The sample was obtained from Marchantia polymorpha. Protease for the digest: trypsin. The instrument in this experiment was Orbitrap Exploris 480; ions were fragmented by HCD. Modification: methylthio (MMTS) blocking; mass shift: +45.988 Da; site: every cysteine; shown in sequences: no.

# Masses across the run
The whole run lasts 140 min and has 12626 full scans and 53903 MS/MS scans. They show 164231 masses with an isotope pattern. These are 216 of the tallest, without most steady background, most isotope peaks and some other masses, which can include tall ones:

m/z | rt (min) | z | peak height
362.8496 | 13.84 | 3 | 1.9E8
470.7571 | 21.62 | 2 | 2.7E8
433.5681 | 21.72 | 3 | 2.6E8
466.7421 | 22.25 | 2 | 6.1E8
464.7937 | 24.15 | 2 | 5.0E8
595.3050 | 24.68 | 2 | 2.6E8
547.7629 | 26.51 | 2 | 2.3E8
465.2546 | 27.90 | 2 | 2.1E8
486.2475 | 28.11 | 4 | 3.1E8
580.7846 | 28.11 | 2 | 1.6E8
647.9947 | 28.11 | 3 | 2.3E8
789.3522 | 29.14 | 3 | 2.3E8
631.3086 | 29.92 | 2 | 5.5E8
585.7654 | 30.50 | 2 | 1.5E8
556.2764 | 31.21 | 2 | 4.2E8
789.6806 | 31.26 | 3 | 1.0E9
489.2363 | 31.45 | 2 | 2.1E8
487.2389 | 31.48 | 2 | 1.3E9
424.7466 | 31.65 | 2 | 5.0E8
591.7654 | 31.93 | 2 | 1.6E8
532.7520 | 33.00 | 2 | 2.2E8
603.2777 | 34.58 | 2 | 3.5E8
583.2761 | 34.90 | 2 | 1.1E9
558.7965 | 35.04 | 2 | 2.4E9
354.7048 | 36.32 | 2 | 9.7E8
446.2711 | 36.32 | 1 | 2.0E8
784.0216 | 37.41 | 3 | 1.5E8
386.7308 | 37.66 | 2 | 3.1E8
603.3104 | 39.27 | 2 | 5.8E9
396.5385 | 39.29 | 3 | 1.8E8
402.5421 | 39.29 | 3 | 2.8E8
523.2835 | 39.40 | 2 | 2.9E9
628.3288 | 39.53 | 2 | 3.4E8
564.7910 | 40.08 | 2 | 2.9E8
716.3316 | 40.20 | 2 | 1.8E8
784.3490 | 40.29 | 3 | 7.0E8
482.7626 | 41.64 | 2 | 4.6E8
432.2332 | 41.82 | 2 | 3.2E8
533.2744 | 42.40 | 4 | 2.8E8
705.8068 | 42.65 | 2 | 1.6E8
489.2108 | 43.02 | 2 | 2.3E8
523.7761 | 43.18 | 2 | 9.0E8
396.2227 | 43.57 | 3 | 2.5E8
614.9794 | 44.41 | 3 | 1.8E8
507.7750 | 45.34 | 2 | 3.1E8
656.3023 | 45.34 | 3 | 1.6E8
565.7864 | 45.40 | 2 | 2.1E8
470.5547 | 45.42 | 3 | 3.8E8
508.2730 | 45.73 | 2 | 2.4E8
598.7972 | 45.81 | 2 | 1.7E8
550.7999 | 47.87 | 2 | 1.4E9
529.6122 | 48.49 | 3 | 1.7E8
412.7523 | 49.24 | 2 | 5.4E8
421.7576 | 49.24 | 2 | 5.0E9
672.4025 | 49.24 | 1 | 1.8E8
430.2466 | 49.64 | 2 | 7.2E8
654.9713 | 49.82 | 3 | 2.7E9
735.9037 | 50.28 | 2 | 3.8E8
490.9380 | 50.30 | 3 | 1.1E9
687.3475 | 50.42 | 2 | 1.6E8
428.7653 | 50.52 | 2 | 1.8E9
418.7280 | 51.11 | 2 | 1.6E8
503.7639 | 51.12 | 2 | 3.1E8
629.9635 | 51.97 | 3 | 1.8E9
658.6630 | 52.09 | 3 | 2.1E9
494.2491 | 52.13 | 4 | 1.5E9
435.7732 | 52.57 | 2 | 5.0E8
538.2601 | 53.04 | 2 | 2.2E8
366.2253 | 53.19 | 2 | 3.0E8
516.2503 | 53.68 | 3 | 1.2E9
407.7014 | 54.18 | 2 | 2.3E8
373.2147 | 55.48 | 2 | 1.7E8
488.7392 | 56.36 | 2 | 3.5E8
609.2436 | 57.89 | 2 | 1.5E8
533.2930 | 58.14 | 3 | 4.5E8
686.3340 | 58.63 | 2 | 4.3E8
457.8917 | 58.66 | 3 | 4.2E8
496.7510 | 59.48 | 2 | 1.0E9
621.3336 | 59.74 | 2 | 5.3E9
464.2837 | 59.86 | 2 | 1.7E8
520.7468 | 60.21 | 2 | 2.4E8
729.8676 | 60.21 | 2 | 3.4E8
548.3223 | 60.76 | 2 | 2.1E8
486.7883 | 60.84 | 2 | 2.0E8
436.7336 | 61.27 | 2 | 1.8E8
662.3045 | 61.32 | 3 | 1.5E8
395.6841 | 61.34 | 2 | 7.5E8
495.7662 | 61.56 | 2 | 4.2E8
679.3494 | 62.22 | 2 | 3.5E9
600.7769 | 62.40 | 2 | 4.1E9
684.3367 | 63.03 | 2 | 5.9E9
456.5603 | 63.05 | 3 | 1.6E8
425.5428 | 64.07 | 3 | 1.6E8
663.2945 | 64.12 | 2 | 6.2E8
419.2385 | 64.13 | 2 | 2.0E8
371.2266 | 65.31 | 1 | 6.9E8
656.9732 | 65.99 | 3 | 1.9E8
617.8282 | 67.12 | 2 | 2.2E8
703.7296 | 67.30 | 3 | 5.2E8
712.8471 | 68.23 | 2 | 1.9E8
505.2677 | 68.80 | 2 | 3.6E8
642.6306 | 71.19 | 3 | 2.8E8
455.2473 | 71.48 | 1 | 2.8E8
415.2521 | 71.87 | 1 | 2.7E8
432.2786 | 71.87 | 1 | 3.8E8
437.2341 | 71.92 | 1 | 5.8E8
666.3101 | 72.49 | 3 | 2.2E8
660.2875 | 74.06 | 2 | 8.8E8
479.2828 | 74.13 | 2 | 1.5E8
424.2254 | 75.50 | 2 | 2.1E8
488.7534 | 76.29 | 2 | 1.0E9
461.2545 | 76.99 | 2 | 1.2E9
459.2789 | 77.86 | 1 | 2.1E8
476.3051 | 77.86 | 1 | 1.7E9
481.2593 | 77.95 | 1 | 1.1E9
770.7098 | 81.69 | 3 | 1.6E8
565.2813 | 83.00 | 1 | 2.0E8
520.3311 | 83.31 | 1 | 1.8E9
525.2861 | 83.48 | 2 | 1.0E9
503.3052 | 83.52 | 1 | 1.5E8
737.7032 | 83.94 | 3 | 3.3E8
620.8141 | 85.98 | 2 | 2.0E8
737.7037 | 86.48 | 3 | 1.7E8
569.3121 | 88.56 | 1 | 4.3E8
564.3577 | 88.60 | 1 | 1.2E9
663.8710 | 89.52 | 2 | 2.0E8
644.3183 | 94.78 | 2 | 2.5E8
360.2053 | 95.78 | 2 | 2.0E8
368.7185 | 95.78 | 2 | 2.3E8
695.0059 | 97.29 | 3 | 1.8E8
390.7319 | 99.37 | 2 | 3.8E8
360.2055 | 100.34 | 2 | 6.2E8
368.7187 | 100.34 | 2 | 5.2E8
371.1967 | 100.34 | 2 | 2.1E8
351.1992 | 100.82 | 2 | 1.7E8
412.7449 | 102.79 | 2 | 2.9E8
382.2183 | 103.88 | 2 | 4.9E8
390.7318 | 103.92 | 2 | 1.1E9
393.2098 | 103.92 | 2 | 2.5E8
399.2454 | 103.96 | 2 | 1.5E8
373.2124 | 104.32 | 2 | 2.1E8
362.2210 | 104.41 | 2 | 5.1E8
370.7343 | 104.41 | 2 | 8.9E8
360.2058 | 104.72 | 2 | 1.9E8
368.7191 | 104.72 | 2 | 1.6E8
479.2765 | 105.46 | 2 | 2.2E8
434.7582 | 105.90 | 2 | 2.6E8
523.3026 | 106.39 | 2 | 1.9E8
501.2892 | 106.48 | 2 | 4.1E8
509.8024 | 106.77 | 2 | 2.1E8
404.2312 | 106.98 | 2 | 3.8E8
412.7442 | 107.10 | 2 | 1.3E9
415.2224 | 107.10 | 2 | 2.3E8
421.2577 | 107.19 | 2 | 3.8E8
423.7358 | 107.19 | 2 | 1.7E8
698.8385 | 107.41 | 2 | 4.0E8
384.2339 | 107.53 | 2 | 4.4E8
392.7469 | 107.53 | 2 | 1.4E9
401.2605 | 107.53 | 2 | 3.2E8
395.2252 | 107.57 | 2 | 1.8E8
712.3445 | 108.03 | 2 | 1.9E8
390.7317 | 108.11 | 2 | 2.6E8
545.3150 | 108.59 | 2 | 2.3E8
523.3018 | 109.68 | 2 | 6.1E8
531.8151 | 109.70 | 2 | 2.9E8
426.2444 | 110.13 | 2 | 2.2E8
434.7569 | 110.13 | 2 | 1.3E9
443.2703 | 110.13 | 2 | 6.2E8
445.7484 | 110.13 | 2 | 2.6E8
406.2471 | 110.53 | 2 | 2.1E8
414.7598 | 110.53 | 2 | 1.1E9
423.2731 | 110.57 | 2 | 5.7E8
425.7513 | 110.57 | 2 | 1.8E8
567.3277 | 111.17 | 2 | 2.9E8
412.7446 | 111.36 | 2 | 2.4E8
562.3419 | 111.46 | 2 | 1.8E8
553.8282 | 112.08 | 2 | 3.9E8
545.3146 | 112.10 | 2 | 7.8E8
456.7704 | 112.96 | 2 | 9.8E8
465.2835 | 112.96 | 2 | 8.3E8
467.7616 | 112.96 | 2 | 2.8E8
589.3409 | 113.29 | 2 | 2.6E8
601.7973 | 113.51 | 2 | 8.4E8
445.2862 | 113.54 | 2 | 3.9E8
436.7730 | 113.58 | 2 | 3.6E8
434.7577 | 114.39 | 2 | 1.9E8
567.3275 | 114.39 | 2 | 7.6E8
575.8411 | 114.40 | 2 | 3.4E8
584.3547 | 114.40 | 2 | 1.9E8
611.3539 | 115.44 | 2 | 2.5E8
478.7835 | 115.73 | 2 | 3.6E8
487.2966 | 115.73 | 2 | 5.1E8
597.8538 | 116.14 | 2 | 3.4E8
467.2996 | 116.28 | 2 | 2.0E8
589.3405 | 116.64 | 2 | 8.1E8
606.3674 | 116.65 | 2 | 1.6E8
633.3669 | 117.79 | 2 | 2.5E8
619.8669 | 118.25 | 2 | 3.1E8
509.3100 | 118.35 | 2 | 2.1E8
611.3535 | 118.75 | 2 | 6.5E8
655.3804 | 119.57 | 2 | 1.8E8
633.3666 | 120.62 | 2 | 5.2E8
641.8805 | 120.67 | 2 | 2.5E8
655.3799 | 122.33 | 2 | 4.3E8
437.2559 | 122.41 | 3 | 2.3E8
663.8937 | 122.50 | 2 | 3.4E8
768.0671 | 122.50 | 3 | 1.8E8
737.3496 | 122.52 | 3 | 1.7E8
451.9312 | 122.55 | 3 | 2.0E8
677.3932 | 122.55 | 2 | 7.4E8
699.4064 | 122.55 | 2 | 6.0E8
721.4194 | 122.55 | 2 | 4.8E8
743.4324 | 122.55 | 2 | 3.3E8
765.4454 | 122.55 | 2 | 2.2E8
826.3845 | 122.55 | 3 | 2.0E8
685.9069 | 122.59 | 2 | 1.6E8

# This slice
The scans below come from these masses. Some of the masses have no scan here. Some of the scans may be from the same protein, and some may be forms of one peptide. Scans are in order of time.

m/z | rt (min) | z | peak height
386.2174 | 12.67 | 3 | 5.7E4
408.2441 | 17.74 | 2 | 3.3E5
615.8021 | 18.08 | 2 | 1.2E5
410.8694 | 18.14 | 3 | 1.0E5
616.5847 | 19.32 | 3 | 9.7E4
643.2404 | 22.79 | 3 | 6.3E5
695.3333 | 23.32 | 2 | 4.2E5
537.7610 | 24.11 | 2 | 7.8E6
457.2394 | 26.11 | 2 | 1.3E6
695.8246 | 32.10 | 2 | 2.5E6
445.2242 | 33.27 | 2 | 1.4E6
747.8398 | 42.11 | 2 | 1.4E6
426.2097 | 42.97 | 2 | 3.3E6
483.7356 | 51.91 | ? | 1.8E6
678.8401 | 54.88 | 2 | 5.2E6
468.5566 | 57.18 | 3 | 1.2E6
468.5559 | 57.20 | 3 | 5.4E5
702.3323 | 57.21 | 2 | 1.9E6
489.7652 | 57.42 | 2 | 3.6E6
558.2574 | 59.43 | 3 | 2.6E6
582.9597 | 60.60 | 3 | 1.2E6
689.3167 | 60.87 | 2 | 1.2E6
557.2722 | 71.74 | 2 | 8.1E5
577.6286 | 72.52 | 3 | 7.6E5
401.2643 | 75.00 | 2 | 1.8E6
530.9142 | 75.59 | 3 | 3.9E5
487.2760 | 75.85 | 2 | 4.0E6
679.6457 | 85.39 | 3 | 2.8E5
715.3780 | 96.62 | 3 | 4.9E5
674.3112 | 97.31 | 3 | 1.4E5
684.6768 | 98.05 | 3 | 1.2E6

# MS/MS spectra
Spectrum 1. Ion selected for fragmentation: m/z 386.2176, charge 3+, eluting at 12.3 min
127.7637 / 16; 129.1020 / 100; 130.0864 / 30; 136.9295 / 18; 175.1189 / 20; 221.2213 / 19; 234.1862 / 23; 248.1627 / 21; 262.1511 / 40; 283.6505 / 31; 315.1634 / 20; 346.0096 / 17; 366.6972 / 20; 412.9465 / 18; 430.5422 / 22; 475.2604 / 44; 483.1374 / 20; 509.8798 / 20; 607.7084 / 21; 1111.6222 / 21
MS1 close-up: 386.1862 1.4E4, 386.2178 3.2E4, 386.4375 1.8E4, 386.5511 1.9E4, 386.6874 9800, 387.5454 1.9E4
Assignments:
129.1020,b2++
175.1189,y1
262.1511,y2
283.6505,b5-NH3++
475.2604,y4
First choice: KKNPDVNVSR [0.85]
Source protein: Coilin (Mp_5g22520, A0AAF6BL53)

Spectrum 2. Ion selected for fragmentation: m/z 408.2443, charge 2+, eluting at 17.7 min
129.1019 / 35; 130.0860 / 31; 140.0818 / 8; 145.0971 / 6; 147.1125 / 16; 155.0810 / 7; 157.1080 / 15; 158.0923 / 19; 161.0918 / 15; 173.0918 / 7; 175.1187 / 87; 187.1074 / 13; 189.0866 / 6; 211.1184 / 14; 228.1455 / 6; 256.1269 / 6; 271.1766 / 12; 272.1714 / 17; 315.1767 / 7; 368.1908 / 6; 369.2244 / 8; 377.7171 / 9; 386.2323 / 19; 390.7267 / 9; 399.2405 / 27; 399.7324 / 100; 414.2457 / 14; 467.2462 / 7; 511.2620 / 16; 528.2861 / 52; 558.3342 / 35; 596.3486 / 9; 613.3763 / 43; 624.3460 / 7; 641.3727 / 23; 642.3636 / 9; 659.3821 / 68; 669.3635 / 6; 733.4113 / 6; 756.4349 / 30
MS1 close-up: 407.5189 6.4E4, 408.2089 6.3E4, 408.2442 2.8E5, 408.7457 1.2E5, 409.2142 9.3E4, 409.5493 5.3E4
Assignments:
157.1080,y1-H2O
158.0923,y1-NH3
175.1187,y1
271.1766,y2-NH3
315.1767,b3
399.2405,p-H2O++
399.7324,p-NH3++
414.2457,b4
511.2620,b5-NH3
528.2861,b5
558.3342,y5
613.3763,a6
624.3460,b6-NH3
641.3727,b6
659.3821,y6
First choice: RTGVNLR [0.95]
Source protein: Coilin (Mp_5g22520, A0AAF6BL53)

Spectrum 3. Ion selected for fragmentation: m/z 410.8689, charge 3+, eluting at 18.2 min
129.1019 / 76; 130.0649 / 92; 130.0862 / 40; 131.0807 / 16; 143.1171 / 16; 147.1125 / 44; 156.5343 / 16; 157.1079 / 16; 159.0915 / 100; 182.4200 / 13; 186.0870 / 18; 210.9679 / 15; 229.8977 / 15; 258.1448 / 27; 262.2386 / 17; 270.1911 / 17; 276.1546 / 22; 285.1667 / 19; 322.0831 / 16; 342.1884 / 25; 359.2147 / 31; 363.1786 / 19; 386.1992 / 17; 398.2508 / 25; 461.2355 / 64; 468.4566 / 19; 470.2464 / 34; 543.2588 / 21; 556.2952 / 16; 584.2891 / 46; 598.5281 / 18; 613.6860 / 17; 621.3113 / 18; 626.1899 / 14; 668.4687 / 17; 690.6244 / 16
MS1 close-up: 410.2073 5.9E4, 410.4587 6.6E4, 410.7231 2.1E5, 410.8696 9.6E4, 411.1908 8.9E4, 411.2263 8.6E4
Assignments:
129.1019,y1-H2O
130.0862,y1-NH3
147.1125,y1
159.0915,imm(W)
186.0870,int QG
258.1448,y2-H2O
276.1546,y2
285.1667,b2
342.1884,b3
386.1992,y3-H2O
461.2355,y4
470.2464,b4
556.2952,a5
584.2891,b5
First choice: RQGQNWGQEK [0.99]
Source protein: Coilin (Mp_5g22520, A0AAF6BL53)

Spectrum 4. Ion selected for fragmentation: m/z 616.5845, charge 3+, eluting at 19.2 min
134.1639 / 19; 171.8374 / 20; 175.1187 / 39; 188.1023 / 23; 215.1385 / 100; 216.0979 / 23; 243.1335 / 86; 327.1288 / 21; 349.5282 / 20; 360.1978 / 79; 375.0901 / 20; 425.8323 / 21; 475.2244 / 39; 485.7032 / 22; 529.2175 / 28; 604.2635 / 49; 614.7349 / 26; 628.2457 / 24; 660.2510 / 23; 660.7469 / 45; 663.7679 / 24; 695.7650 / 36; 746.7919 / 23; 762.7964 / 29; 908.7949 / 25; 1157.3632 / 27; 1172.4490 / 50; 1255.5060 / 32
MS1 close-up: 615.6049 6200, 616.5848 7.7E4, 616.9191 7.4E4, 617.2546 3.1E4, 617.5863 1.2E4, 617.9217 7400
Assignments:
175.1187,y1
188.1023,int NT-CO
215.1385,a2
216.0979,int NT
243.1335,b2
360.1978,y3
475.2244,y4
485.7032,y8++
529.2175,y9++
604.2635,y5
628.2457,y11-CH4SO++
660.2510,y11++
663.7679,y12-CH4SO++
695.7650,y12++
1172.4490,y10
First choice: LENTAM(+15.99)DSDNHEDGQR [0.99]
Source protein: Coilin (Mp_5g22520, A0AAF6BL53)

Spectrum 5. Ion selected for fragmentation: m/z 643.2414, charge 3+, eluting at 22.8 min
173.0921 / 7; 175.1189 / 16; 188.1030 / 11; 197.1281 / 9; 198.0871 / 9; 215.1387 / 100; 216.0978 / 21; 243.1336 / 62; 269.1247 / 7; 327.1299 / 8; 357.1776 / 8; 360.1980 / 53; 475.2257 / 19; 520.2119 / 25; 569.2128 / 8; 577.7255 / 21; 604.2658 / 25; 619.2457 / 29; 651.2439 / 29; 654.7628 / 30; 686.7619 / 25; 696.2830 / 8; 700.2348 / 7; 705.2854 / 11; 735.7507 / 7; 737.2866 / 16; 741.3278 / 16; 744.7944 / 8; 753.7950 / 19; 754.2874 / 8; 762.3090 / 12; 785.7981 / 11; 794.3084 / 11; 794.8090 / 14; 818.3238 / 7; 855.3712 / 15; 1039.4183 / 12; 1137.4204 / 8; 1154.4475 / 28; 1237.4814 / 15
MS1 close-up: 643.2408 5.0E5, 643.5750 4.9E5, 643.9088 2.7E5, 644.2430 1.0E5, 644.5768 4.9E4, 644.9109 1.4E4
Against scan 4, the neutral mass is about 79.97 Da heavier. The peaks in common include scan 4's b2, y1, y3, y4 and y5. Shifted by that mass, divided by the ion's charge: scan 4's y11++ to 700.2348, y12++ to 735.7507.
Assignments:
173.0921,int TA
175.1189,y1
188.1030,int NT-CO
198.0871,int NT-H2O
215.1387,a2
216.0978,int NT
243.1336,b2
357.1776,b3
360.1980,y3
475.2257,y4
520.2119,y9-H3PO4++
577.7255,y10-H3PO4++
604.2658,y5
651.2439,y11-H3PO4++
686.7619,y12-H3PO4++
700.2348,y11++
735.7507,y12++
737.2866,y13-H3PO4++
741.3278,y6
794.3084,y14-H3PO4++
794.8090,y14-H3PO4++ iso1
855.3712,y7
1039.4183,y9-H3PO4
1154.4475,y10-H3PO4
First choice: LENTAM(+15.99)DS(+79.97)DNHEDGQR [0.98]
Source protein: Coilin (Mp_5g22520, A0AAF6BL53)

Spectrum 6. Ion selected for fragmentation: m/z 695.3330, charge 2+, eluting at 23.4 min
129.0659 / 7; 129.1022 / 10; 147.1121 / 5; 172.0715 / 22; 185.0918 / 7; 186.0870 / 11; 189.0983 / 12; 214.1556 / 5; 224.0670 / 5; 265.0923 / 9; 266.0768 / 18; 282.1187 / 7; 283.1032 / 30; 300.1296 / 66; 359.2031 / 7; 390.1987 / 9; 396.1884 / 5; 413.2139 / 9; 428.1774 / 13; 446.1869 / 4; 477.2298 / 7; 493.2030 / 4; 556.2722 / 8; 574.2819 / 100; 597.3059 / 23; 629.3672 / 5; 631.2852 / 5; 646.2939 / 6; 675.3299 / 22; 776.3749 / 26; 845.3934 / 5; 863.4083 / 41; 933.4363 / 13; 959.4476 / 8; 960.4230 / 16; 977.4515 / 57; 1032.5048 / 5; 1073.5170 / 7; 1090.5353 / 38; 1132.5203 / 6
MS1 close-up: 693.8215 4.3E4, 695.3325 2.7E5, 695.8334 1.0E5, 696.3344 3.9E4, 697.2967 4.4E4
Assignments:
129.1022,y1-H2O
147.1121,y1
172.0715,b2
185.0918,int PS
186.0870,int GQ
282.1187,b3-H2O
283.1032,b3-NH3
300.1296,b3
390.1987,y4
396.1884,b4-NH3
413.2139,b4
428.1774,int PSGGE
477.2298,y5
556.2722,y6-H2O
574.2819,y6
675.3299,y7
776.3749,y8
845.3934,y9-H2O
863.4083,y9
959.4476,y10-H2O
960.4230,y10-NH3
977.4515,y10
1073.5170,y11-NH3
1090.5353,y11
First choice: NGQLNSTTPSGGEK [0.99]
Source protein: Coilin (Mp_5g22520, A0AAF6BL53)

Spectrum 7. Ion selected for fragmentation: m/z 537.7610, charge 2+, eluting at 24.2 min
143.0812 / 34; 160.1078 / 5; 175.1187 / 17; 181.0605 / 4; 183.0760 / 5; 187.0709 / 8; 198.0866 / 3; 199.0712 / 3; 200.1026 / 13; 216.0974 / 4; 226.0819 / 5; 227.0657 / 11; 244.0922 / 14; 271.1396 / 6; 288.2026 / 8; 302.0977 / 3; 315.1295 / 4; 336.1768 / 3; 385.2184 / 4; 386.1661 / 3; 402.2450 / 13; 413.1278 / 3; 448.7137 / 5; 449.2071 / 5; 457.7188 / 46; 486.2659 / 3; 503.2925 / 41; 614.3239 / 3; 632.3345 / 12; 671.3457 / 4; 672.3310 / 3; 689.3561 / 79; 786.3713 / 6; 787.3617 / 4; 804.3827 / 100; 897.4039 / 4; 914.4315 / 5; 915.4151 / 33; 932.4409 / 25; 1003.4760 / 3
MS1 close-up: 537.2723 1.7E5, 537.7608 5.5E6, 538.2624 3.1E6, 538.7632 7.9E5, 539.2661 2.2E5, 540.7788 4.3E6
Assignments:
143.0812,b2
175.1187,y1
187.0709,int GE
198.0866,int TN-H2O
200.1026,int AQ
216.0974,int TN
244.0922,int QD
271.1396,b3
288.2026,y2
302.0977,int DGE
315.1295,int AQD
336.1768,y6-H2O++
385.2184,y3-NH3
386.1661,b4
402.2450,y3
457.7188,y8-H2O++
486.2659,y4-NH3
503.2925,y4
614.3239,y5-H2O
632.3345,y5
671.3457,y6-H2O
672.3310,y6-NH3
689.3561,y6
786.3713,y7-H2O
787.3617,y7-NH3
804.3827,y7
914.4315,y8-H2O
915.4151,y8-NH3
932.4409,y8
1003.4760,y9
First choice: AAQDGETNLR [0.99]
Source protein: Coilin (Mp_5g22520, A0AAF6BL53)

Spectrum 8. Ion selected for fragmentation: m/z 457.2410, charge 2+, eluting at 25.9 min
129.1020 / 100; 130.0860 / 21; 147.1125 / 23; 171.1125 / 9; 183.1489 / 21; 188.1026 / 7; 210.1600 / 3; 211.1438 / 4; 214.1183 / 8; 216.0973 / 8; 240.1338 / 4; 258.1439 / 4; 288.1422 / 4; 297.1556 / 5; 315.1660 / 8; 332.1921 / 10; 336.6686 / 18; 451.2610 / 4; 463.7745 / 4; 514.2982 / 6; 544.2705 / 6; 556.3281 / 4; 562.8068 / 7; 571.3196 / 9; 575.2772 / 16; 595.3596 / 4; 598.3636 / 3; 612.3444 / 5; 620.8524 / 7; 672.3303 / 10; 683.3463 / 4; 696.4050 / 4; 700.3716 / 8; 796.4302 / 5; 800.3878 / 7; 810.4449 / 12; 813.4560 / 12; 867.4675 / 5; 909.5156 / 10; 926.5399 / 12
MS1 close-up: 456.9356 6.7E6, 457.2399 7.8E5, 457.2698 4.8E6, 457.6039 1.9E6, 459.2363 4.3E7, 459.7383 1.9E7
Assignments:
171.1125,b2
288.1422,y5++
336.6686,y6++
575.2772,y5
672.3303,y6
800.3878,y8
First choice: LGAPPESSR [0.95]
Source protein: Coilin (Mp_5g22520, A0AAF6BL53)
Likely interfering peptide: KVNTLIRPDGQK/3 at m/z 456.94, with y1 147.1125, y3 332.1921, y5 544.2705, y6 700.3716, y7 813.4560, y8 926.5399

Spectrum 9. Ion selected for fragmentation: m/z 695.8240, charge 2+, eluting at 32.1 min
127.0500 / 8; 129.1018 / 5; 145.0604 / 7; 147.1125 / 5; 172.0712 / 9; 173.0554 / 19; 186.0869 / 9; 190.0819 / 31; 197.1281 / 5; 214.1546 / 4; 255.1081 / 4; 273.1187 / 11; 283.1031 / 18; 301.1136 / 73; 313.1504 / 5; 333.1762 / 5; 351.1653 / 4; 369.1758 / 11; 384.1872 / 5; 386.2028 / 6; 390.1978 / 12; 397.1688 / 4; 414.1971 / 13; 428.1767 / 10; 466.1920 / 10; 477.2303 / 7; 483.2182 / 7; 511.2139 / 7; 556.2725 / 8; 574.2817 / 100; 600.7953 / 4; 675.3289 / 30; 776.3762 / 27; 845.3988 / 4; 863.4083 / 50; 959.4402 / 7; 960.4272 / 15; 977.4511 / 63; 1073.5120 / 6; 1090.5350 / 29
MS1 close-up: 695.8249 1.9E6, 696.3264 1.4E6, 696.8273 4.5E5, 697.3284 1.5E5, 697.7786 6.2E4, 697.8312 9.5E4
Against scan 6, the neutral mass is about 0.98 Da heavier. Recurring here: that scan's y4, y5, y6, y7, y8, y9, y10 and y11. Moved by the same mass: that scan's b2 to 173.0554, b3 to 301.1136, b4 to 414.1971.
Assignments:
129.1018,y1-H2O
145.0604,a2
147.1125,y1
173.0554,b2
186.0869,int GQ
273.1187,a3
283.1031,b3-H2O
301.1136,b3
333.1762,y3
386.2028,a4
390.1978,y4
397.1688,b4-NH3
414.1971,b4
428.1767,int PSGGE
477.2303,y5
511.2139,b5-NH3
556.2725,y6-H2O
574.2817,y6
600.7953,y12-H2O++
675.3289,y7
776.3762,y8
845.3988,y9-H2O
863.4083,y9
959.4402,y10-H2O
960.4272,y10-NH3
977.4511,y10
1073.5120,y11-NH3
1090.5350,y11
First choice: N(+0.98)GQLNSTTPSGGEK [0.98]
Source protein: Coilin (Mp_5g22520, A0AAF6BL53)

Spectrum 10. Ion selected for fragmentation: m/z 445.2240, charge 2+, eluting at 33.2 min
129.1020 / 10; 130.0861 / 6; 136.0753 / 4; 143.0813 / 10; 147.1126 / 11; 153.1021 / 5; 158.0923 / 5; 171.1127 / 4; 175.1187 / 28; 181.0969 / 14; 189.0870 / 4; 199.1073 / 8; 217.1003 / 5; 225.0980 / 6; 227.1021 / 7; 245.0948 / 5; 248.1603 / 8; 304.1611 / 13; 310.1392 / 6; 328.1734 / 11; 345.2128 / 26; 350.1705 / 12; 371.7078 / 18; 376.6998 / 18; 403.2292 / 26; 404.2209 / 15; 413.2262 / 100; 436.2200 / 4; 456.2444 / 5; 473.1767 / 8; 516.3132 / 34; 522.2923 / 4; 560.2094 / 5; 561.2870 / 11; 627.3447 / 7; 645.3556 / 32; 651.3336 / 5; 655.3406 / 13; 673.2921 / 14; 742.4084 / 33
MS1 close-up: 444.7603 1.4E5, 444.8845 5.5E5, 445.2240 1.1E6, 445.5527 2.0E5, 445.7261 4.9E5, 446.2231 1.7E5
Assignments:
158.0923,y1-NH3
175.1187,y1
181.0969,b2-CH4SO
217.1003,a2
245.0948,b2
304.1611,y2
310.1392,b3-CH4SO
371.7078,y6++
403.2292,y3
413.2262,p-CH4SO++
436.2200,p-H2O++
516.3132,y4
522.2923,b5-CH4SO
627.3447,y5-H2O
645.3556,y5
651.3336,b6-CH4SO
742.4084,y6
First choice: M(+15.99)PEIVER [0.99]
Source protein: Coilin (Mp_5g22520, A0AAF6BL53)

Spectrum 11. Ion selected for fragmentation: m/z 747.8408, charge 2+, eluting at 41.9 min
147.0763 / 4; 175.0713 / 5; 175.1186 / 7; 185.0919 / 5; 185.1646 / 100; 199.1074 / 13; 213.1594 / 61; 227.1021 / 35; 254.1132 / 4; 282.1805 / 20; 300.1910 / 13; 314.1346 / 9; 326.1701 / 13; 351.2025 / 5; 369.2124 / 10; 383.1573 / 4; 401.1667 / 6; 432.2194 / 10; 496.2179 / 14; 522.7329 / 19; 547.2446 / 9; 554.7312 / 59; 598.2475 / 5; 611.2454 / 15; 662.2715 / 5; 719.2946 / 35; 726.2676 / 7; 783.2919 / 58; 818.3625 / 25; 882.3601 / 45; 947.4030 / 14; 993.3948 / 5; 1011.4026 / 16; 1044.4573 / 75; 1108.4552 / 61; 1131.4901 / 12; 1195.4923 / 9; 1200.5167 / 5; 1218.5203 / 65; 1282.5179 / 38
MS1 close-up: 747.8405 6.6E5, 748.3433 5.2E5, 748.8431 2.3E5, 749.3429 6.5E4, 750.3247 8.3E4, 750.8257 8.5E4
Assignments:
147.0763,int SS-CO
175.0713,int SS
175.1186,y1
185.0919,int SP
185.1646,a2
199.1074,int PE-CO
213.1594,b2
227.1021,int PE
282.1805,b3-H2O
300.1910,b3
314.1346,int SPE
326.1701,int PEV
369.2124,b4-H2O
401.1667,int SSPE
432.2194,y4-CH4SO
496.2179,y4
522.7329,y10-CH4SO++
547.2446,y5-CH4SO
554.7312,y10++
598.2475,y11++
611.2454,y5
662.2715,y6-CH4SO
719.2946,y7-CH4SO
726.2676,y6
783.2919,y7
818.3625,y8-CH4SO
882.3601,y8
947.4030,y9-CH4SO
993.3948,y9-H2O
1011.4026,y9
1044.4573,y10-CH4SO
1108.4552,y10
1131.4901,y11-CH4SO
1195.4923,y11
1218.5203,y12-CH4SO
1282.5179,y12
First choice: LVSSPEVGDDSSM(+15.99)R [0.99]
Source protein: Coilin (Mp_5g22520, A0AAF6BL53)

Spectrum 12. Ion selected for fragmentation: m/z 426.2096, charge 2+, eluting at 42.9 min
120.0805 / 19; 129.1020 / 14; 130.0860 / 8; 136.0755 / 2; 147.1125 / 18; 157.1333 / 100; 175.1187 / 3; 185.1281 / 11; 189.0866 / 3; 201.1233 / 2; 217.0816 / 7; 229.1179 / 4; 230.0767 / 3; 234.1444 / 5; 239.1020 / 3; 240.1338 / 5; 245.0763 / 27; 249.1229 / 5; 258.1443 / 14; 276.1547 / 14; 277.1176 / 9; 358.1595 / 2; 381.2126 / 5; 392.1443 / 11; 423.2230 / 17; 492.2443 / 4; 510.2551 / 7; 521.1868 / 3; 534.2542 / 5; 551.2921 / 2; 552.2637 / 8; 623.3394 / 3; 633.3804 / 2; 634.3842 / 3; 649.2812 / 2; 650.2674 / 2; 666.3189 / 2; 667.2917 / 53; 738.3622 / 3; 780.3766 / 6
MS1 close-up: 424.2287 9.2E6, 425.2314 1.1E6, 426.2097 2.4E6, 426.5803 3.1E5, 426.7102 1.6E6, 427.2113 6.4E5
Assignments:
120.0805,imm(F)
129.1020,y1-H2O
130.0860,y1-NH3
147.1125,y1
157.1333,a2
185.1281,b2
201.1233,int ID-CO
217.0816,int DE-CO
229.1179,int ID
245.0763,int DE
249.1229,int EF-CO
258.1443,y2-H2O
276.1547,y2
277.1176,int EF
358.1595,int IDE
392.1443,int DEF
423.2230,y3
521.1868,int DEFE
534.2542,y4-H2O
552.2637,y4
649.2812,y5-H2O
650.2674,y5-NH3
667.2917,y5
780.3766,y6
First choice: AIDEFEK [0.99]
Source protein: Coilin (Mp_5g22520, A0AAF6BL53)

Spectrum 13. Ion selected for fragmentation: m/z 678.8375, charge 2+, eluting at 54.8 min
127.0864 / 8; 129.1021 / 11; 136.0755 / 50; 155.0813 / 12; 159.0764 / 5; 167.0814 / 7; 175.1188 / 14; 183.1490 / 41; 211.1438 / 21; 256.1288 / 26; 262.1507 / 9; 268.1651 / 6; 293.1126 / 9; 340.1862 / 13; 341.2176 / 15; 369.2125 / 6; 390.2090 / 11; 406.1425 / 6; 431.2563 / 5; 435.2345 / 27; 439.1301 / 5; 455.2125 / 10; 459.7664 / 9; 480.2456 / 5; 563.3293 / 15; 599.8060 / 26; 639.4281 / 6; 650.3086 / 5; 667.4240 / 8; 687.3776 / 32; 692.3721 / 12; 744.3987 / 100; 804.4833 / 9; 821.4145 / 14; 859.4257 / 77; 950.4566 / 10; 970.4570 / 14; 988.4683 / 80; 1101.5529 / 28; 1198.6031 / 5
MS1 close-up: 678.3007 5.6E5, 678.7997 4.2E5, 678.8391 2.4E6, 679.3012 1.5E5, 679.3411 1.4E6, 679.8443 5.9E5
Assignments:
127.0864,int GP-CO
155.0813,int GP
159.0764,b2
175.1188,y1
183.1490,int PL-CO
211.1438,int PL
256.1288,b3
262.1507,y2
268.1651,int GPL
340.1862,int PLE
341.2176,a4
369.2125,b4
390.2090,y3
455.2125,int PLED
480.2456,b5-H2O
599.8060,y11++
687.3776,y6
744.3987,y7
859.4257,y8
970.4570,y9-H2O
988.4683,y9
1101.5529,y10
1198.6031,y11
First choice: TGPLEDGPSIQSR [0.99]
Source protein: Coilin (Mp_5g22520, A0AAF6BL53)

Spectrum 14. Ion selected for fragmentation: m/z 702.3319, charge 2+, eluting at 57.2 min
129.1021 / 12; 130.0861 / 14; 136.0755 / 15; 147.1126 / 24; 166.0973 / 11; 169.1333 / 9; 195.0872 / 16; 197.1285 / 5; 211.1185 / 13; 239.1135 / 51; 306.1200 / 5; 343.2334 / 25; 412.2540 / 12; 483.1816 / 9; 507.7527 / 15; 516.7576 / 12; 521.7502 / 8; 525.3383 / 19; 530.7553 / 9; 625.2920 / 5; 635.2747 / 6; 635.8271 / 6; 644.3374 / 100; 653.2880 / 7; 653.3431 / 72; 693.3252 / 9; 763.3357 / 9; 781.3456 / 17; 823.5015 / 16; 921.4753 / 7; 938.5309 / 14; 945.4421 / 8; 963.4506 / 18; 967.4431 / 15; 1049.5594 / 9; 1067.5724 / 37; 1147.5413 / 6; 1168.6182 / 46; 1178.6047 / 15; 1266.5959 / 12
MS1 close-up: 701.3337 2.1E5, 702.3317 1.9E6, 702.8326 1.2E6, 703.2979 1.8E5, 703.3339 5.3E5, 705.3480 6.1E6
Assignments:
129.1021,y1-H2O
130.0861,y1-NH3
147.1126,y1
169.1333,int PV-CO
197.1285,int PV
211.1185,a2
239.1135,b2
343.2334,y3
412.2540,y4-H3PO4
483.1816,b4
525.3383,y5-H3PO4
530.7553,b10-H3PO4++
625.2920,y11-NH3++
635.2747,b6-H2O
653.2880,b6
653.3431,p-H3PO4++
693.3252,p-H2O++
763.3357,b7-H2O
781.3456,b7
823.5015,y8-H3PO4
921.4753,y8
938.5309,y9-H3PO4
963.4506,b9-H3PO4
1067.5724,y10-H3PO4
1147.5413,y10-H2O
1168.6182,y11-H3PO4
1266.5959,y11
First choice: HTEDGLQLS(+79.97)PVK [0.99]
Source protein: Coilin (Mp_5g22520, A0AAF6BL53)

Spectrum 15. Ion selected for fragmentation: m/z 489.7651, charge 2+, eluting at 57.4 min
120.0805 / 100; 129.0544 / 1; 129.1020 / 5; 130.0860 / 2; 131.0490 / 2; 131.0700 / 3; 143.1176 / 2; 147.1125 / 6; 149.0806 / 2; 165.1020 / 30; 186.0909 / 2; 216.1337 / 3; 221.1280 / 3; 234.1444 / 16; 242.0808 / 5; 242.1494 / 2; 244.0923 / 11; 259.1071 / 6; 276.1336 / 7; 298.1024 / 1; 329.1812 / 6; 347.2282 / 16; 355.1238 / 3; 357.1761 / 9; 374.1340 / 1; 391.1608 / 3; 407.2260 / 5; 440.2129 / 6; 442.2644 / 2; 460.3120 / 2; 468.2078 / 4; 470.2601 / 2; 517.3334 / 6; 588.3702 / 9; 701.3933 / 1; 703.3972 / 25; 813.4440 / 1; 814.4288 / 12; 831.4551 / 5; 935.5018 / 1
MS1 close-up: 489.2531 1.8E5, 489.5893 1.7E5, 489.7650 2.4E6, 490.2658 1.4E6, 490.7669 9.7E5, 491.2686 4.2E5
Assignments:
120.0805,imm(F)
129.1020,y1-H2O
130.0860,y1-NH3
147.1125,y1
216.1337,y2-H2O
234.1444,y2
242.1494,int AGI
244.0923,int QD
259.1071,b2-NH3
276.1336,b2
347.2282,y3
357.1761,int DAGI
374.1340,b3-NH3
391.1608,b3
407.2260,y8-H2O++
460.3120,y4
517.3334,y5
588.3702,y6
703.3972,y7
813.4440,y8-H2O
814.4288,y8-NH3
831.4551,y8
First choice: FQDAGILSK [0.99]
Source protein: Coilin (Mp_5g22520, A0AAF6BL53)

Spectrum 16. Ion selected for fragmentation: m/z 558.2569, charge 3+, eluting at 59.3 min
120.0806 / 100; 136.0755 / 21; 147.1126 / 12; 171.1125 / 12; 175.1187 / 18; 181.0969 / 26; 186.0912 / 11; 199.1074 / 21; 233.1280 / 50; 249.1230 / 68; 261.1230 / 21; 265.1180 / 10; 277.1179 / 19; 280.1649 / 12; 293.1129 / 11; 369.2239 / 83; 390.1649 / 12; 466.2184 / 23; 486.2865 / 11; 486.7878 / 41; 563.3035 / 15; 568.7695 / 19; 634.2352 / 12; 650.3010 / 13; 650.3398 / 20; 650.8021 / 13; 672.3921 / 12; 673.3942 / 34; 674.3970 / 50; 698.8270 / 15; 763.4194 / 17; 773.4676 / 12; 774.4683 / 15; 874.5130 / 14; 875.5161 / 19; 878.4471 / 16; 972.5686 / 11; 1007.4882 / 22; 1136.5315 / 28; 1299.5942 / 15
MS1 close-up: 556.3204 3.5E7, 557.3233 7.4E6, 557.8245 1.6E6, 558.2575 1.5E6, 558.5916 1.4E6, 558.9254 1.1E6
Assignments:
120.0806,imm(F)
136.0755,imm(Y)
175.1187,y1
233.1280,int PY-CO
249.1230,a2
261.1230,int PY
265.1180,int YE-CO
277.1179,b2
293.1129,int YE
369.2239,y3
390.1649,int EPY
466.2184,y12+++
563.3035,y5
568.7695,y10++
634.2352,int PYEED
650.3010,y11++
650.3398,y6
650.8021,y11++ iso1
698.8270,y12++
763.4194,y7
878.4471,y8
1007.4882,y9
1136.5315,y10
1299.5942,y11
First choice: FEPYEEDLSGHPPR [0.99]
Source protein: Coilin (Mp_5g22520, A0AAF6BL53)

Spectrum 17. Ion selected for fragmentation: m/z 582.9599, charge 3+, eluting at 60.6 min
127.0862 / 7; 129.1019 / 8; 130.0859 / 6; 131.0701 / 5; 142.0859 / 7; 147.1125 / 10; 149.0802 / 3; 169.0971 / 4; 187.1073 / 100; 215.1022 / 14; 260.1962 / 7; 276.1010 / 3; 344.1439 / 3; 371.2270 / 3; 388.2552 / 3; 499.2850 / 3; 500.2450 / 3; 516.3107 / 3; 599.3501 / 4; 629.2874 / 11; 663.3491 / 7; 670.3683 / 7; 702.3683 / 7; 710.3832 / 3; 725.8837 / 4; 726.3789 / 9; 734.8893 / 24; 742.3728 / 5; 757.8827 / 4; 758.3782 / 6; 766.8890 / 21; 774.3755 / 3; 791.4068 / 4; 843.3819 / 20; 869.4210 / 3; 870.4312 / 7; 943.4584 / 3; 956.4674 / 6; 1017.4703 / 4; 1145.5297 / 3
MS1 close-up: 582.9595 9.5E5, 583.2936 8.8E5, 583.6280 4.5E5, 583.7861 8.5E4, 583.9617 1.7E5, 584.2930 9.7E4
Assignments:
129.1019,y1-H2O
130.0859,y1-NH3
147.1125,y1
187.1073,a2
215.1022,b2
260.1962,y2
276.1010,int QM(+15.99)
344.1439,b3
371.2270,y3-NH3
388.2552,y3
499.2850,y4-NH3
500.2450,int IRDD
516.3107,y4
599.3501,y5-CH4SO
663.3491,y5
670.3683,y11-CH4SO++
702.3683,y11++
734.8893,y12-CH4SO++
757.8827,y12-H2O++
758.3782,y12-NH3++
766.8890,y12++
774.3755,y6-NH3
791.4068,y6
843.3819,b7
956.4674,b8
First choice: DVEIRDDIQM(+15.99)QQLK [0.99]
Source protein: Coilin (Mp_5g22520, A0AAF6BL53)

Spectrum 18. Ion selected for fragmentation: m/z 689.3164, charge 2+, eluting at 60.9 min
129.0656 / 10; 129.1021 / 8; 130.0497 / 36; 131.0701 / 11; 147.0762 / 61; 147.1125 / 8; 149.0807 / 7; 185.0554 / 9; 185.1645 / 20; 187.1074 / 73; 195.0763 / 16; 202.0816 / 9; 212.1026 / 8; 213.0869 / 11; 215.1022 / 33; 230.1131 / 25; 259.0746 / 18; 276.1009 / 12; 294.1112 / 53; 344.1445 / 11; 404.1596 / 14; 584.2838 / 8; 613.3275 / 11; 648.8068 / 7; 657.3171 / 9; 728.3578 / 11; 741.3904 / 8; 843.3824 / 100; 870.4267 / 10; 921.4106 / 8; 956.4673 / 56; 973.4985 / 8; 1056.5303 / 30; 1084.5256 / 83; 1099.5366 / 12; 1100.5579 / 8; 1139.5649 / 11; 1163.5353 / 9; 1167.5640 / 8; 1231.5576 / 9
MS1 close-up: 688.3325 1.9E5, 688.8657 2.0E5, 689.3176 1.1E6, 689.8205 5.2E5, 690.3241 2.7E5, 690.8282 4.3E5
Compared with scan 17, the neutral mass is about 369.24 Da lighter. Recurring here: that scan's b2, b3, b7 and b8. Moved by the same mass: that scan's y4 to 147.0762 (y1 here), y5 to 294.1112 (y2 here).
Assignments:
129.0656,y1-H2O
130.0497,y1-NH3
147.0762,y1
187.1074,a2
215.1022,b2
230.1131,y2-CH4SO
276.1009,y2-H2O
294.1112,y2
344.1445,b3
404.1596,y3-H2O
613.3275,b5
657.3171,p-CH4SO++
728.3578,b6
843.3824,b7
921.4106,y7
956.4673,b8
1056.5303,a9
1084.5256,b9
1099.5366,y9-CH4SO
1163.5353,y9
1167.5640,b10-CH4SO
1231.5576,b10
First choice: DVEIRDDIQM(+15.99)Q [0.99]
Source protein: Coilin (Mp_5g22520, A0AAF6BL53)

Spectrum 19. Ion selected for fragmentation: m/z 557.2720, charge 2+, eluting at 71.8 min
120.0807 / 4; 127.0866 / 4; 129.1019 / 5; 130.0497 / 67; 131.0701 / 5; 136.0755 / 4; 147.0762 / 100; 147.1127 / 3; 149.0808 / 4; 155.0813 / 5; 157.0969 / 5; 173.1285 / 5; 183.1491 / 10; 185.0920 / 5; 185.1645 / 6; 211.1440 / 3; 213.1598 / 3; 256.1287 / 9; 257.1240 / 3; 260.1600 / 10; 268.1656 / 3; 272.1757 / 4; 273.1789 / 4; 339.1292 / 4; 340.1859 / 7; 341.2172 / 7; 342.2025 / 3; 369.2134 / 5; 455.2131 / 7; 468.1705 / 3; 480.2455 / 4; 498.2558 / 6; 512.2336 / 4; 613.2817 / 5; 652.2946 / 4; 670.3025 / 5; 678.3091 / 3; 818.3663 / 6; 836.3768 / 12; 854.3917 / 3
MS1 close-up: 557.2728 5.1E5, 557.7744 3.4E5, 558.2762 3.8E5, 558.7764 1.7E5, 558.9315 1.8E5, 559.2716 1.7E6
Relative to scan 13, the neutral mass is about 243.13 Da lighter. Recurring here: scan 13's b3 and b4. Shifted by that mass: scan 13's y3 to 147.0762 (y1 here).
Assignments:
127.0866,int GP-CO
130.0497,y1-NH3
147.0762,y1
155.0813,int GP
157.0969,int PS-CO
183.1491,int PL-CO
185.0920,int PS
211.1440,int PL
256.1287,b3
260.1600,y2
268.1656,int GPL
340.1859,int PLE
341.2172,a4
369.2134,b4
455.2131,int PLED
480.2455,b5-H2O
498.2558,b5
512.2336,int PLEDG
613.2817,b6
652.2946,b7-H2O
670.3025,b7
836.3768,b9-H2O
854.3917,b9
First choice: TGPLEDGPSIQ [0.99]
Source protein: Coilin (Mp_5g22520, A0AAF6BL53)

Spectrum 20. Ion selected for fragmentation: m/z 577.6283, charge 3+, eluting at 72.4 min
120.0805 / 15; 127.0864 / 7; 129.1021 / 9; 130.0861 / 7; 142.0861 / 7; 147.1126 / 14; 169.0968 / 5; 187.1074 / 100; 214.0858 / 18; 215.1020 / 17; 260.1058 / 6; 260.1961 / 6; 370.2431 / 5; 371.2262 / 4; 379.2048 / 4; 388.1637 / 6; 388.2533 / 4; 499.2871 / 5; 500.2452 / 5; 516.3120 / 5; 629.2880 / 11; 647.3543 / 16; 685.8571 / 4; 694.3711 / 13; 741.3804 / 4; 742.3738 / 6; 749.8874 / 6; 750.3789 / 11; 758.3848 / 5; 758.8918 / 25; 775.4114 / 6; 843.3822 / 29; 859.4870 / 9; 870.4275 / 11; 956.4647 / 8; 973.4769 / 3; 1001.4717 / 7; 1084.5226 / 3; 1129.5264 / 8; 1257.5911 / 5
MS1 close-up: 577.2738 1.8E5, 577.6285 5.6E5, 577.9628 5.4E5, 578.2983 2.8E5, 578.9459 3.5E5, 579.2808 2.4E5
Relative to scan 17, the neutral mass is about 15.99 Da lighter. Shared peaks include that scan's b2, b7, b8, y1, y2, y3 and y4. Moved by the same mass, divided by the ion's charge: that scan's y5 to 647.3543, y6 to 775.4114, y11++ to 694.3711, y12++ to 758.8918.
Assignments:
129.1021,y1-H2O
130.0861,y1-NH3
147.1126,y1
187.1074,a2
215.1020,b2
260.1058,int QM
260.1961,y2
370.2431,y3-H2O
371.2262,y3-NH3
388.1637,int QMQ
388.2533,y3
499.2871,y4-NH3
500.2452,int IRDD
516.3120,y4
647.3543,y5
685.8571,y11-NH3++
694.3711,y11++
749.8874,y12-H2O++
750.3789,y12-NH3++
758.3848,y6-NH3
758.8918,y12++
775.4114,y6
843.3822,b7
956.4647,b8
1084.5226,b9
First choice: DVEIRDDIQMQQLK [0.99]
Source protein: Coilin (Mp_5g22520, A0AAF6BL53)

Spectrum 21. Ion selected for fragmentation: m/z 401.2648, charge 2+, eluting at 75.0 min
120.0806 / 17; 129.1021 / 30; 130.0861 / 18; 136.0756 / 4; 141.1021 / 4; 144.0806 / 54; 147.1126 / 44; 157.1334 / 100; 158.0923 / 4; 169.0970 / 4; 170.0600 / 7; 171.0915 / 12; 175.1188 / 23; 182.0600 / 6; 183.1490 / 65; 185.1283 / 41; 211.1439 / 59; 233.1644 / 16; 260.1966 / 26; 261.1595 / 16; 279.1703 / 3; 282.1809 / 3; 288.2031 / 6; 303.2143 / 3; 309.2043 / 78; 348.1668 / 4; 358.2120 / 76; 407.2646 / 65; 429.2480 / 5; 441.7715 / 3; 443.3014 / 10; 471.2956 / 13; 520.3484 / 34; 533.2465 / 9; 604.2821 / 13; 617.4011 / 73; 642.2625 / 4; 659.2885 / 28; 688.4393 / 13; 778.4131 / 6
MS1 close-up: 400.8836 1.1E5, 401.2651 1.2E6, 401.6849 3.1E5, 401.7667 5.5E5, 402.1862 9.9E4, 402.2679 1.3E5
Assignments:
120.0806,imm(F)
129.1021,y1-H2O
130.0861,y1-NH3
141.1021,int AP-CO
147.1126,y1
157.1334,a2
169.0970,int AP
183.1490,int PI-CO
185.1283,b2
211.1439,int PI
233.1644,int IF-CO
260.1966,y2
261.1595,int IF
282.1809,b3
309.2043,y5++
358.2120,int PIF
407.2646,y3
429.2480,int APIF
471.2956,int PIFL
520.3484,y4
617.4011,y5
688.4393,y6
First choice: LAPIFLK [0.99]
Source protein: Coilin (Mp_5g22520, A0AAF6BL53)

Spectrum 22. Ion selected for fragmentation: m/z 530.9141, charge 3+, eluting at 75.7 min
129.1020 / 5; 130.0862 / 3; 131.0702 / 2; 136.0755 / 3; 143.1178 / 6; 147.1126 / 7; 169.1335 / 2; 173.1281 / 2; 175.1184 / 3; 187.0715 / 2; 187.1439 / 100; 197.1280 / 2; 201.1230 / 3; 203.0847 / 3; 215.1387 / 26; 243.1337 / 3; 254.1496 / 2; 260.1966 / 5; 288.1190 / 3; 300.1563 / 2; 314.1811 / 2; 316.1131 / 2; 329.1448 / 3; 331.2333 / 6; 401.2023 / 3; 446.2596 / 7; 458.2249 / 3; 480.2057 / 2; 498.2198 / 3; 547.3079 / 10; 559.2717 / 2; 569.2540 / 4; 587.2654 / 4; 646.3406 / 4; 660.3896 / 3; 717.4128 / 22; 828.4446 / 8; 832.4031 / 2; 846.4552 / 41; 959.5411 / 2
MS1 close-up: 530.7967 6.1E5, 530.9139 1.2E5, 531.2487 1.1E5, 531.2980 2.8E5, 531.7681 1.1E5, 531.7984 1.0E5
Assignments:
129.1020,y1-H2O
130.0862,y1-NH3
147.1126,y1
203.0847,b2
260.1966,y2
331.2333,y3
446.2596,y4
646.3406,y6
832.4031,y8
First choice: MAVNDIDGEAEDAIK [0.90]
Source protein: Coilin (Mp_5g22520, A0AAF6BL53)

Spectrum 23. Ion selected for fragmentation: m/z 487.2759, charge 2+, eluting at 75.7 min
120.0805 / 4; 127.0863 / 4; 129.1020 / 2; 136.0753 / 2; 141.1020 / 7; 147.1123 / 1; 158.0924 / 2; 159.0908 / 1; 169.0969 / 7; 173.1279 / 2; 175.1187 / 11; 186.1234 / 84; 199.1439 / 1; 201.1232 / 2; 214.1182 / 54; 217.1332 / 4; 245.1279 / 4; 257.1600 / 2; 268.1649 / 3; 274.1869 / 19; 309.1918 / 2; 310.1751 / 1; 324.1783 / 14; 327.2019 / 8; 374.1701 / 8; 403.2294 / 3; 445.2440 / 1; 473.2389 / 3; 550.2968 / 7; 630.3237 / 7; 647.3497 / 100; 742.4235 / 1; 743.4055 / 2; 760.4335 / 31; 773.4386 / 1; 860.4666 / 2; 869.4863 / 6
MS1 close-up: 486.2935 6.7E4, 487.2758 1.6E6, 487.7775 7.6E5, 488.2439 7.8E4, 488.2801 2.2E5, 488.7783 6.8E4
Assignments:
120.0805,imm(F)
158.0924,y1-NH3
175.1187,y1
186.1234,a2
214.1182,b2
217.1332,int PF-CO
245.1279,int PF
257.1600,y2-NH3
274.1869,y2
309.1918,b3-H2O
310.1751,b3-NH3
324.1783,y5++
327.2019,b3
374.1701,int PFE
403.2294,y3
473.2389,int PFEV
550.2968,y4
630.3237,y5-NH3
647.3497,y5
742.4235,y6-H2O
743.4055,y6-NH3
760.4335,y6
First choice: NVIPFEVR [0.99]
Source protein: Coilin (Mp_5g22520, A0AAF6BL53)

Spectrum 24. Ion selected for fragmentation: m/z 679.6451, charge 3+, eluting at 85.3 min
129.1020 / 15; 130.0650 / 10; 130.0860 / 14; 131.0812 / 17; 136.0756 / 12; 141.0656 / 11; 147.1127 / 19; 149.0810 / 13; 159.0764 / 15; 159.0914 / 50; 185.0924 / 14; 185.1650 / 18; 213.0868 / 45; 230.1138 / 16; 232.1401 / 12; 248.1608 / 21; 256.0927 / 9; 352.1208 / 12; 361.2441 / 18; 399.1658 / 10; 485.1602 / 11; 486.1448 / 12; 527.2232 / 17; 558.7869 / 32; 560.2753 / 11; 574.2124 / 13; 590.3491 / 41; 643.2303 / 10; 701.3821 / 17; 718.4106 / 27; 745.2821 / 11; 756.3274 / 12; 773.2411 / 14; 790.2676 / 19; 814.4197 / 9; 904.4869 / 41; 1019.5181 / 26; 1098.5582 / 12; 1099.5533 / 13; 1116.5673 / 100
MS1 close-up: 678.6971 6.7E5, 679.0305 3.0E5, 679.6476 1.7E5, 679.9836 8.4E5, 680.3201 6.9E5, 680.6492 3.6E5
Assignments:
129.1020,y1-H2O
130.0860,y1-NH3
131.0812,a2
141.0656,b2-H2O
147.1127,y1
159.0764,b2
159.0914,imm(W)
185.0924,int PD-CO
213.0868,int PD
230.1138,int QT
248.1608,y2
256.0927,b3-H2O
361.2441,y3
399.1658,int PDW
485.1602,b5-H2O
486.1448,b5-NH3
527.2232,int PDWQ
558.7869,y9++
574.2124,b6
590.3491,y5
701.3821,y6-NH3
718.4106,y6
756.3274,int PDWQTQ
790.2676,b8-H2O
904.4869,y7
1019.5181,y8
1098.5582,y9-H2O
1099.5533,y9-H2O iso1
1116.5673,y9
First choice: GTDNDAM(+15.99)SLPDWQTQLTK [0.99]
Source protein: Coilin (Mp_5g22520, A0AAF6BL53)

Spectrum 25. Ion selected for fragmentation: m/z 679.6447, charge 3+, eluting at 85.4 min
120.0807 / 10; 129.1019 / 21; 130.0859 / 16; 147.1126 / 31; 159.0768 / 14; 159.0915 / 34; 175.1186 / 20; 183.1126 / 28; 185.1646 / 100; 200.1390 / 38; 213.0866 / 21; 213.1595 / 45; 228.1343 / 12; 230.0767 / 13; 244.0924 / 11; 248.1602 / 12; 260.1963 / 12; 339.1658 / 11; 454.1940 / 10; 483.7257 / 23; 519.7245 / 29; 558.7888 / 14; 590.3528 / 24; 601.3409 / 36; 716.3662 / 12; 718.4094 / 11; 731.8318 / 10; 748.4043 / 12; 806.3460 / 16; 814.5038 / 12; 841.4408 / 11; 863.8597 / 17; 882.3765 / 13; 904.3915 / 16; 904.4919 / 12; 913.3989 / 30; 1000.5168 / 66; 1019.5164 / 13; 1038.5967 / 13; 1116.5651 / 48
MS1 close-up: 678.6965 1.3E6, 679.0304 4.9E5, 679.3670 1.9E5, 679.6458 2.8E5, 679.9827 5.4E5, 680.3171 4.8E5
Same precursor as scan 24 and at about the same time. Recurring here: that scan's y1, y2, y5, y6, y7, y8, y9 and y9++.
Assignments:
129.1019,y1-H2O
130.0859,y1-NH3
147.1126,y1
159.0768,b2
159.0915,imm(W)
248.1602,y2
558.7888,y9++
590.3528,y5
718.4094,y6
904.4919,y7
1019.5164,y8
1116.5651,y9
First choice: GTDNDAM(+15.99)SLPDWQTQLTK [0.90]
Source protein: Coilin (Mp_5g22520, A0AAF6BL53)

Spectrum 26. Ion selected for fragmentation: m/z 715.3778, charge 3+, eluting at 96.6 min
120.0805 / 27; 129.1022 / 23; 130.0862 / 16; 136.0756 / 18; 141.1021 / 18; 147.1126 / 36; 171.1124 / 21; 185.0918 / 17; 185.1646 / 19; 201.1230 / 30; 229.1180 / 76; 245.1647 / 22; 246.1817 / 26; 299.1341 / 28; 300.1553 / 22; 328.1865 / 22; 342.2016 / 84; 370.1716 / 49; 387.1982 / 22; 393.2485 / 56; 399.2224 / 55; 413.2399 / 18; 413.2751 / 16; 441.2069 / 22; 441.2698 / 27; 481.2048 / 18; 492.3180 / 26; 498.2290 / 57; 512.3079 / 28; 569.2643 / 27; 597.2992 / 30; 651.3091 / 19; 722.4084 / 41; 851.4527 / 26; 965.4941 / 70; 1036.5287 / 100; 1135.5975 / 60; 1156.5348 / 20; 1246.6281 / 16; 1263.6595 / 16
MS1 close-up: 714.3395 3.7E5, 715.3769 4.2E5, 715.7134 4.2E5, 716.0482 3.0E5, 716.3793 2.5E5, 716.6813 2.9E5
Assignments:
120.0805,imm(F)
129.1022,y1-H2O
130.0862,y1-NH3
147.1126,y1
171.1124,int VA
185.0918,int PS
201.1230,a2
229.1180,b2
246.1817,y2
299.1341,int PSN
328.1865,int DIV
342.2016,b3
370.1716,int APSN
393.2485,y3
399.2224,int DIVA
413.2751,a4
441.2698,b4
492.3180,y4
498.2290,int PSNAQ
512.3079,b5
597.2992,int PSNAQV
722.4084,y6
851.4527,y7
965.4941,y8
1036.5287,y9
1135.5975,y10
1246.6281,y11-NH3
1263.6595,y11
First choice: LDIVAPSNAQVANETEVFVK [0.99]
Source protein: Coilin (Mp_5g22520, A0AAF6BL53)

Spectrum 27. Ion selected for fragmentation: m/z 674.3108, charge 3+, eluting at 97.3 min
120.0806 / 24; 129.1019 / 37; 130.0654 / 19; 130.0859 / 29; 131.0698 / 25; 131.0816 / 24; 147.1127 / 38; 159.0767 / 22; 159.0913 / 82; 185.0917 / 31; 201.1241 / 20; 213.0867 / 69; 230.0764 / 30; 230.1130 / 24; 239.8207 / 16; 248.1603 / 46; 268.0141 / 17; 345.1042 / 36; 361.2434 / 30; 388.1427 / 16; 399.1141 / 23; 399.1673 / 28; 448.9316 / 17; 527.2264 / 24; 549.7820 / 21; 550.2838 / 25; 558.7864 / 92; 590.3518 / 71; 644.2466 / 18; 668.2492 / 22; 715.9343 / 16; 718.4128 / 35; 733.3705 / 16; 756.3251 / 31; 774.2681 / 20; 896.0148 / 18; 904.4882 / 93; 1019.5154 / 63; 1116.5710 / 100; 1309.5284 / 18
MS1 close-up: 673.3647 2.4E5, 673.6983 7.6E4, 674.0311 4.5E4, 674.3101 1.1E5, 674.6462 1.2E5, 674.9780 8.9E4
Relative to scan 25, the neutral mass is about 16.00 Da lighter. The peaks in common include scan 25's y1, y2, y5, y6, y7, y8, y9 and y9++.
Assignments:
129.1019,y1-H2O
130.0859,y1-NH3
131.0816,a2
147.1127,y1
159.0767,b2
159.0913,imm(W)
185.0917,int PD-CO
201.1241,int SL
213.0867,int PD
230.0764,int DN
230.1130,int QT
248.1603,y2
345.1042,int DND
361.2434,y3
388.1427,b4
399.1673,int PDW
527.2264,int PDWQ
549.7820,y9-H2O++
550.2838,y9-H2O++ iso1
558.7864,y9++
590.3518,y5
718.4128,y6
774.2681,b8-H2O
904.4882,y7
1019.5154,y8
1116.5710,y9
First choice: GTDNDAMSLPDWQTQLTK [0.99]
Source protein: Coilin (Mp_5g22520, A0AAF6BL53)

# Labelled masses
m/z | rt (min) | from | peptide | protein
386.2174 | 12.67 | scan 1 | KKNPDVNVSR | Coilin (A0AAF6BL53)
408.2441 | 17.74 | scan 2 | RTGVNLR | Coilin (A0AAF6BL53)
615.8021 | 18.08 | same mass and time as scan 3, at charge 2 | RQGQNWGQEK | Coilin (A0AAF6BL53)
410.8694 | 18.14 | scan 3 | RQGQNWGQEK | Coilin (A0AAF6BL53)
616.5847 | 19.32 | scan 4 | LENTAM(+15.99)DSDNHEDGQR | Coilin (A0AAF6BL53)
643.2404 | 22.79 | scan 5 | LENTAM(+15.99)DS(+79.97)DNHEDGQR | Coilin (A0AAF6BL53)
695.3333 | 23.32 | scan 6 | NGQLNSTTPSGGEK | Coilin (A0AAF6BL53)
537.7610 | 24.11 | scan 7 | AAQDGETNLR | Coilin (A0AAF6BL53)
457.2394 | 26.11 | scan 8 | LGAPPESSR | Coilin (A0AAF6BL53)
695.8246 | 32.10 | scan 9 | N(+0.98)GQLNSTTPSGGEK | Coilin (A0AAF6BL53)
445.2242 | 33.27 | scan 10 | M(+15.99)PEIVER | Coilin (A0AAF6BL53)
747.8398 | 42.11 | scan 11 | LVSSPEVGDDSSM(+15.99)R | Coilin (A0AAF6BL53)
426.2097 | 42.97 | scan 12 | AIDEFEK | Coilin (A0AAF6BL53)
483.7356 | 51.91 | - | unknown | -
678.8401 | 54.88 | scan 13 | TGPLEDGPSIQSR | Coilin (A0AAF6BL53)
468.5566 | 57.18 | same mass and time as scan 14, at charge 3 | HTEDGLQLS(+79.97)PVK | Coilin (A0AAF6BL53)
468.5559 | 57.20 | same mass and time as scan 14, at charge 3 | HTEDGLQLS(+79.97)PVK | Coilin (A0AAF6BL53)
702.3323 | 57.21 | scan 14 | HTEDGLQLS(+79.97)PVK | Coilin (A0AAF6BL53)
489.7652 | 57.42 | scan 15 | FQDAGILSK | Coilin (A0AAF6BL53)
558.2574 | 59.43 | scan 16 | FEPYEEDLSGHPPR | Coilin (A0AAF6BL53)
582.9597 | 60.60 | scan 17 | DVEIRDDIQM(+15.99)QQLK | Coilin (A0AAF6BL53)
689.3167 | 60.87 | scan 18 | DVEIRDDIQM(+15.99)Q | Coilin (A0AAF6BL53)
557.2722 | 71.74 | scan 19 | TGPLEDGPSIQ | Coilin (A0AAF6BL53)
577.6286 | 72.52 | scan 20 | DVEIRDDIQMQQLK | Coilin (A0AAF6BL53)
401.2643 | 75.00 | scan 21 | LAPIFLK | Coilin (A0AAF6BL53)
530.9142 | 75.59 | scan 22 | MAVNDIDGEAEDAIK | Coilin (A0AAF6BL53)
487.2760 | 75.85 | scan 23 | NVIPFEVR | Coilin (A0AAF6BL53)
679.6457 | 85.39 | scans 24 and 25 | GTDNDAM(+15.99)SLPDWQTQLTK | Coilin (A0AAF6BL53)
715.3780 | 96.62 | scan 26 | LDIVAPSNAQVANETEVFVK | Coilin (A0AAF6BL53)
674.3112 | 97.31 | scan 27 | GTDNDAMSLPDWQTQLTK | Coilin (A0AAF6BL53)
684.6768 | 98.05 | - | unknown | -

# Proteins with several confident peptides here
- Scans 1, 2, 3, 4, 5, 6, 7, 8, 9, 10, 11, 12, 13, 14, 15, 16, 17, 18, 19, 20, 21, 22, 23, 24, 25, 26 and 27: 22 peptides of Coilin (Mp_5g22520, A0AAF6BL53). These scans cover residues 12-20, 130-136, 168-174, 226-232, 266-273, 294-322, 326-347, 370-378, 390-419, 424-433, 511-524, 540-549, 710-749 and 757-788 of its 844 residues.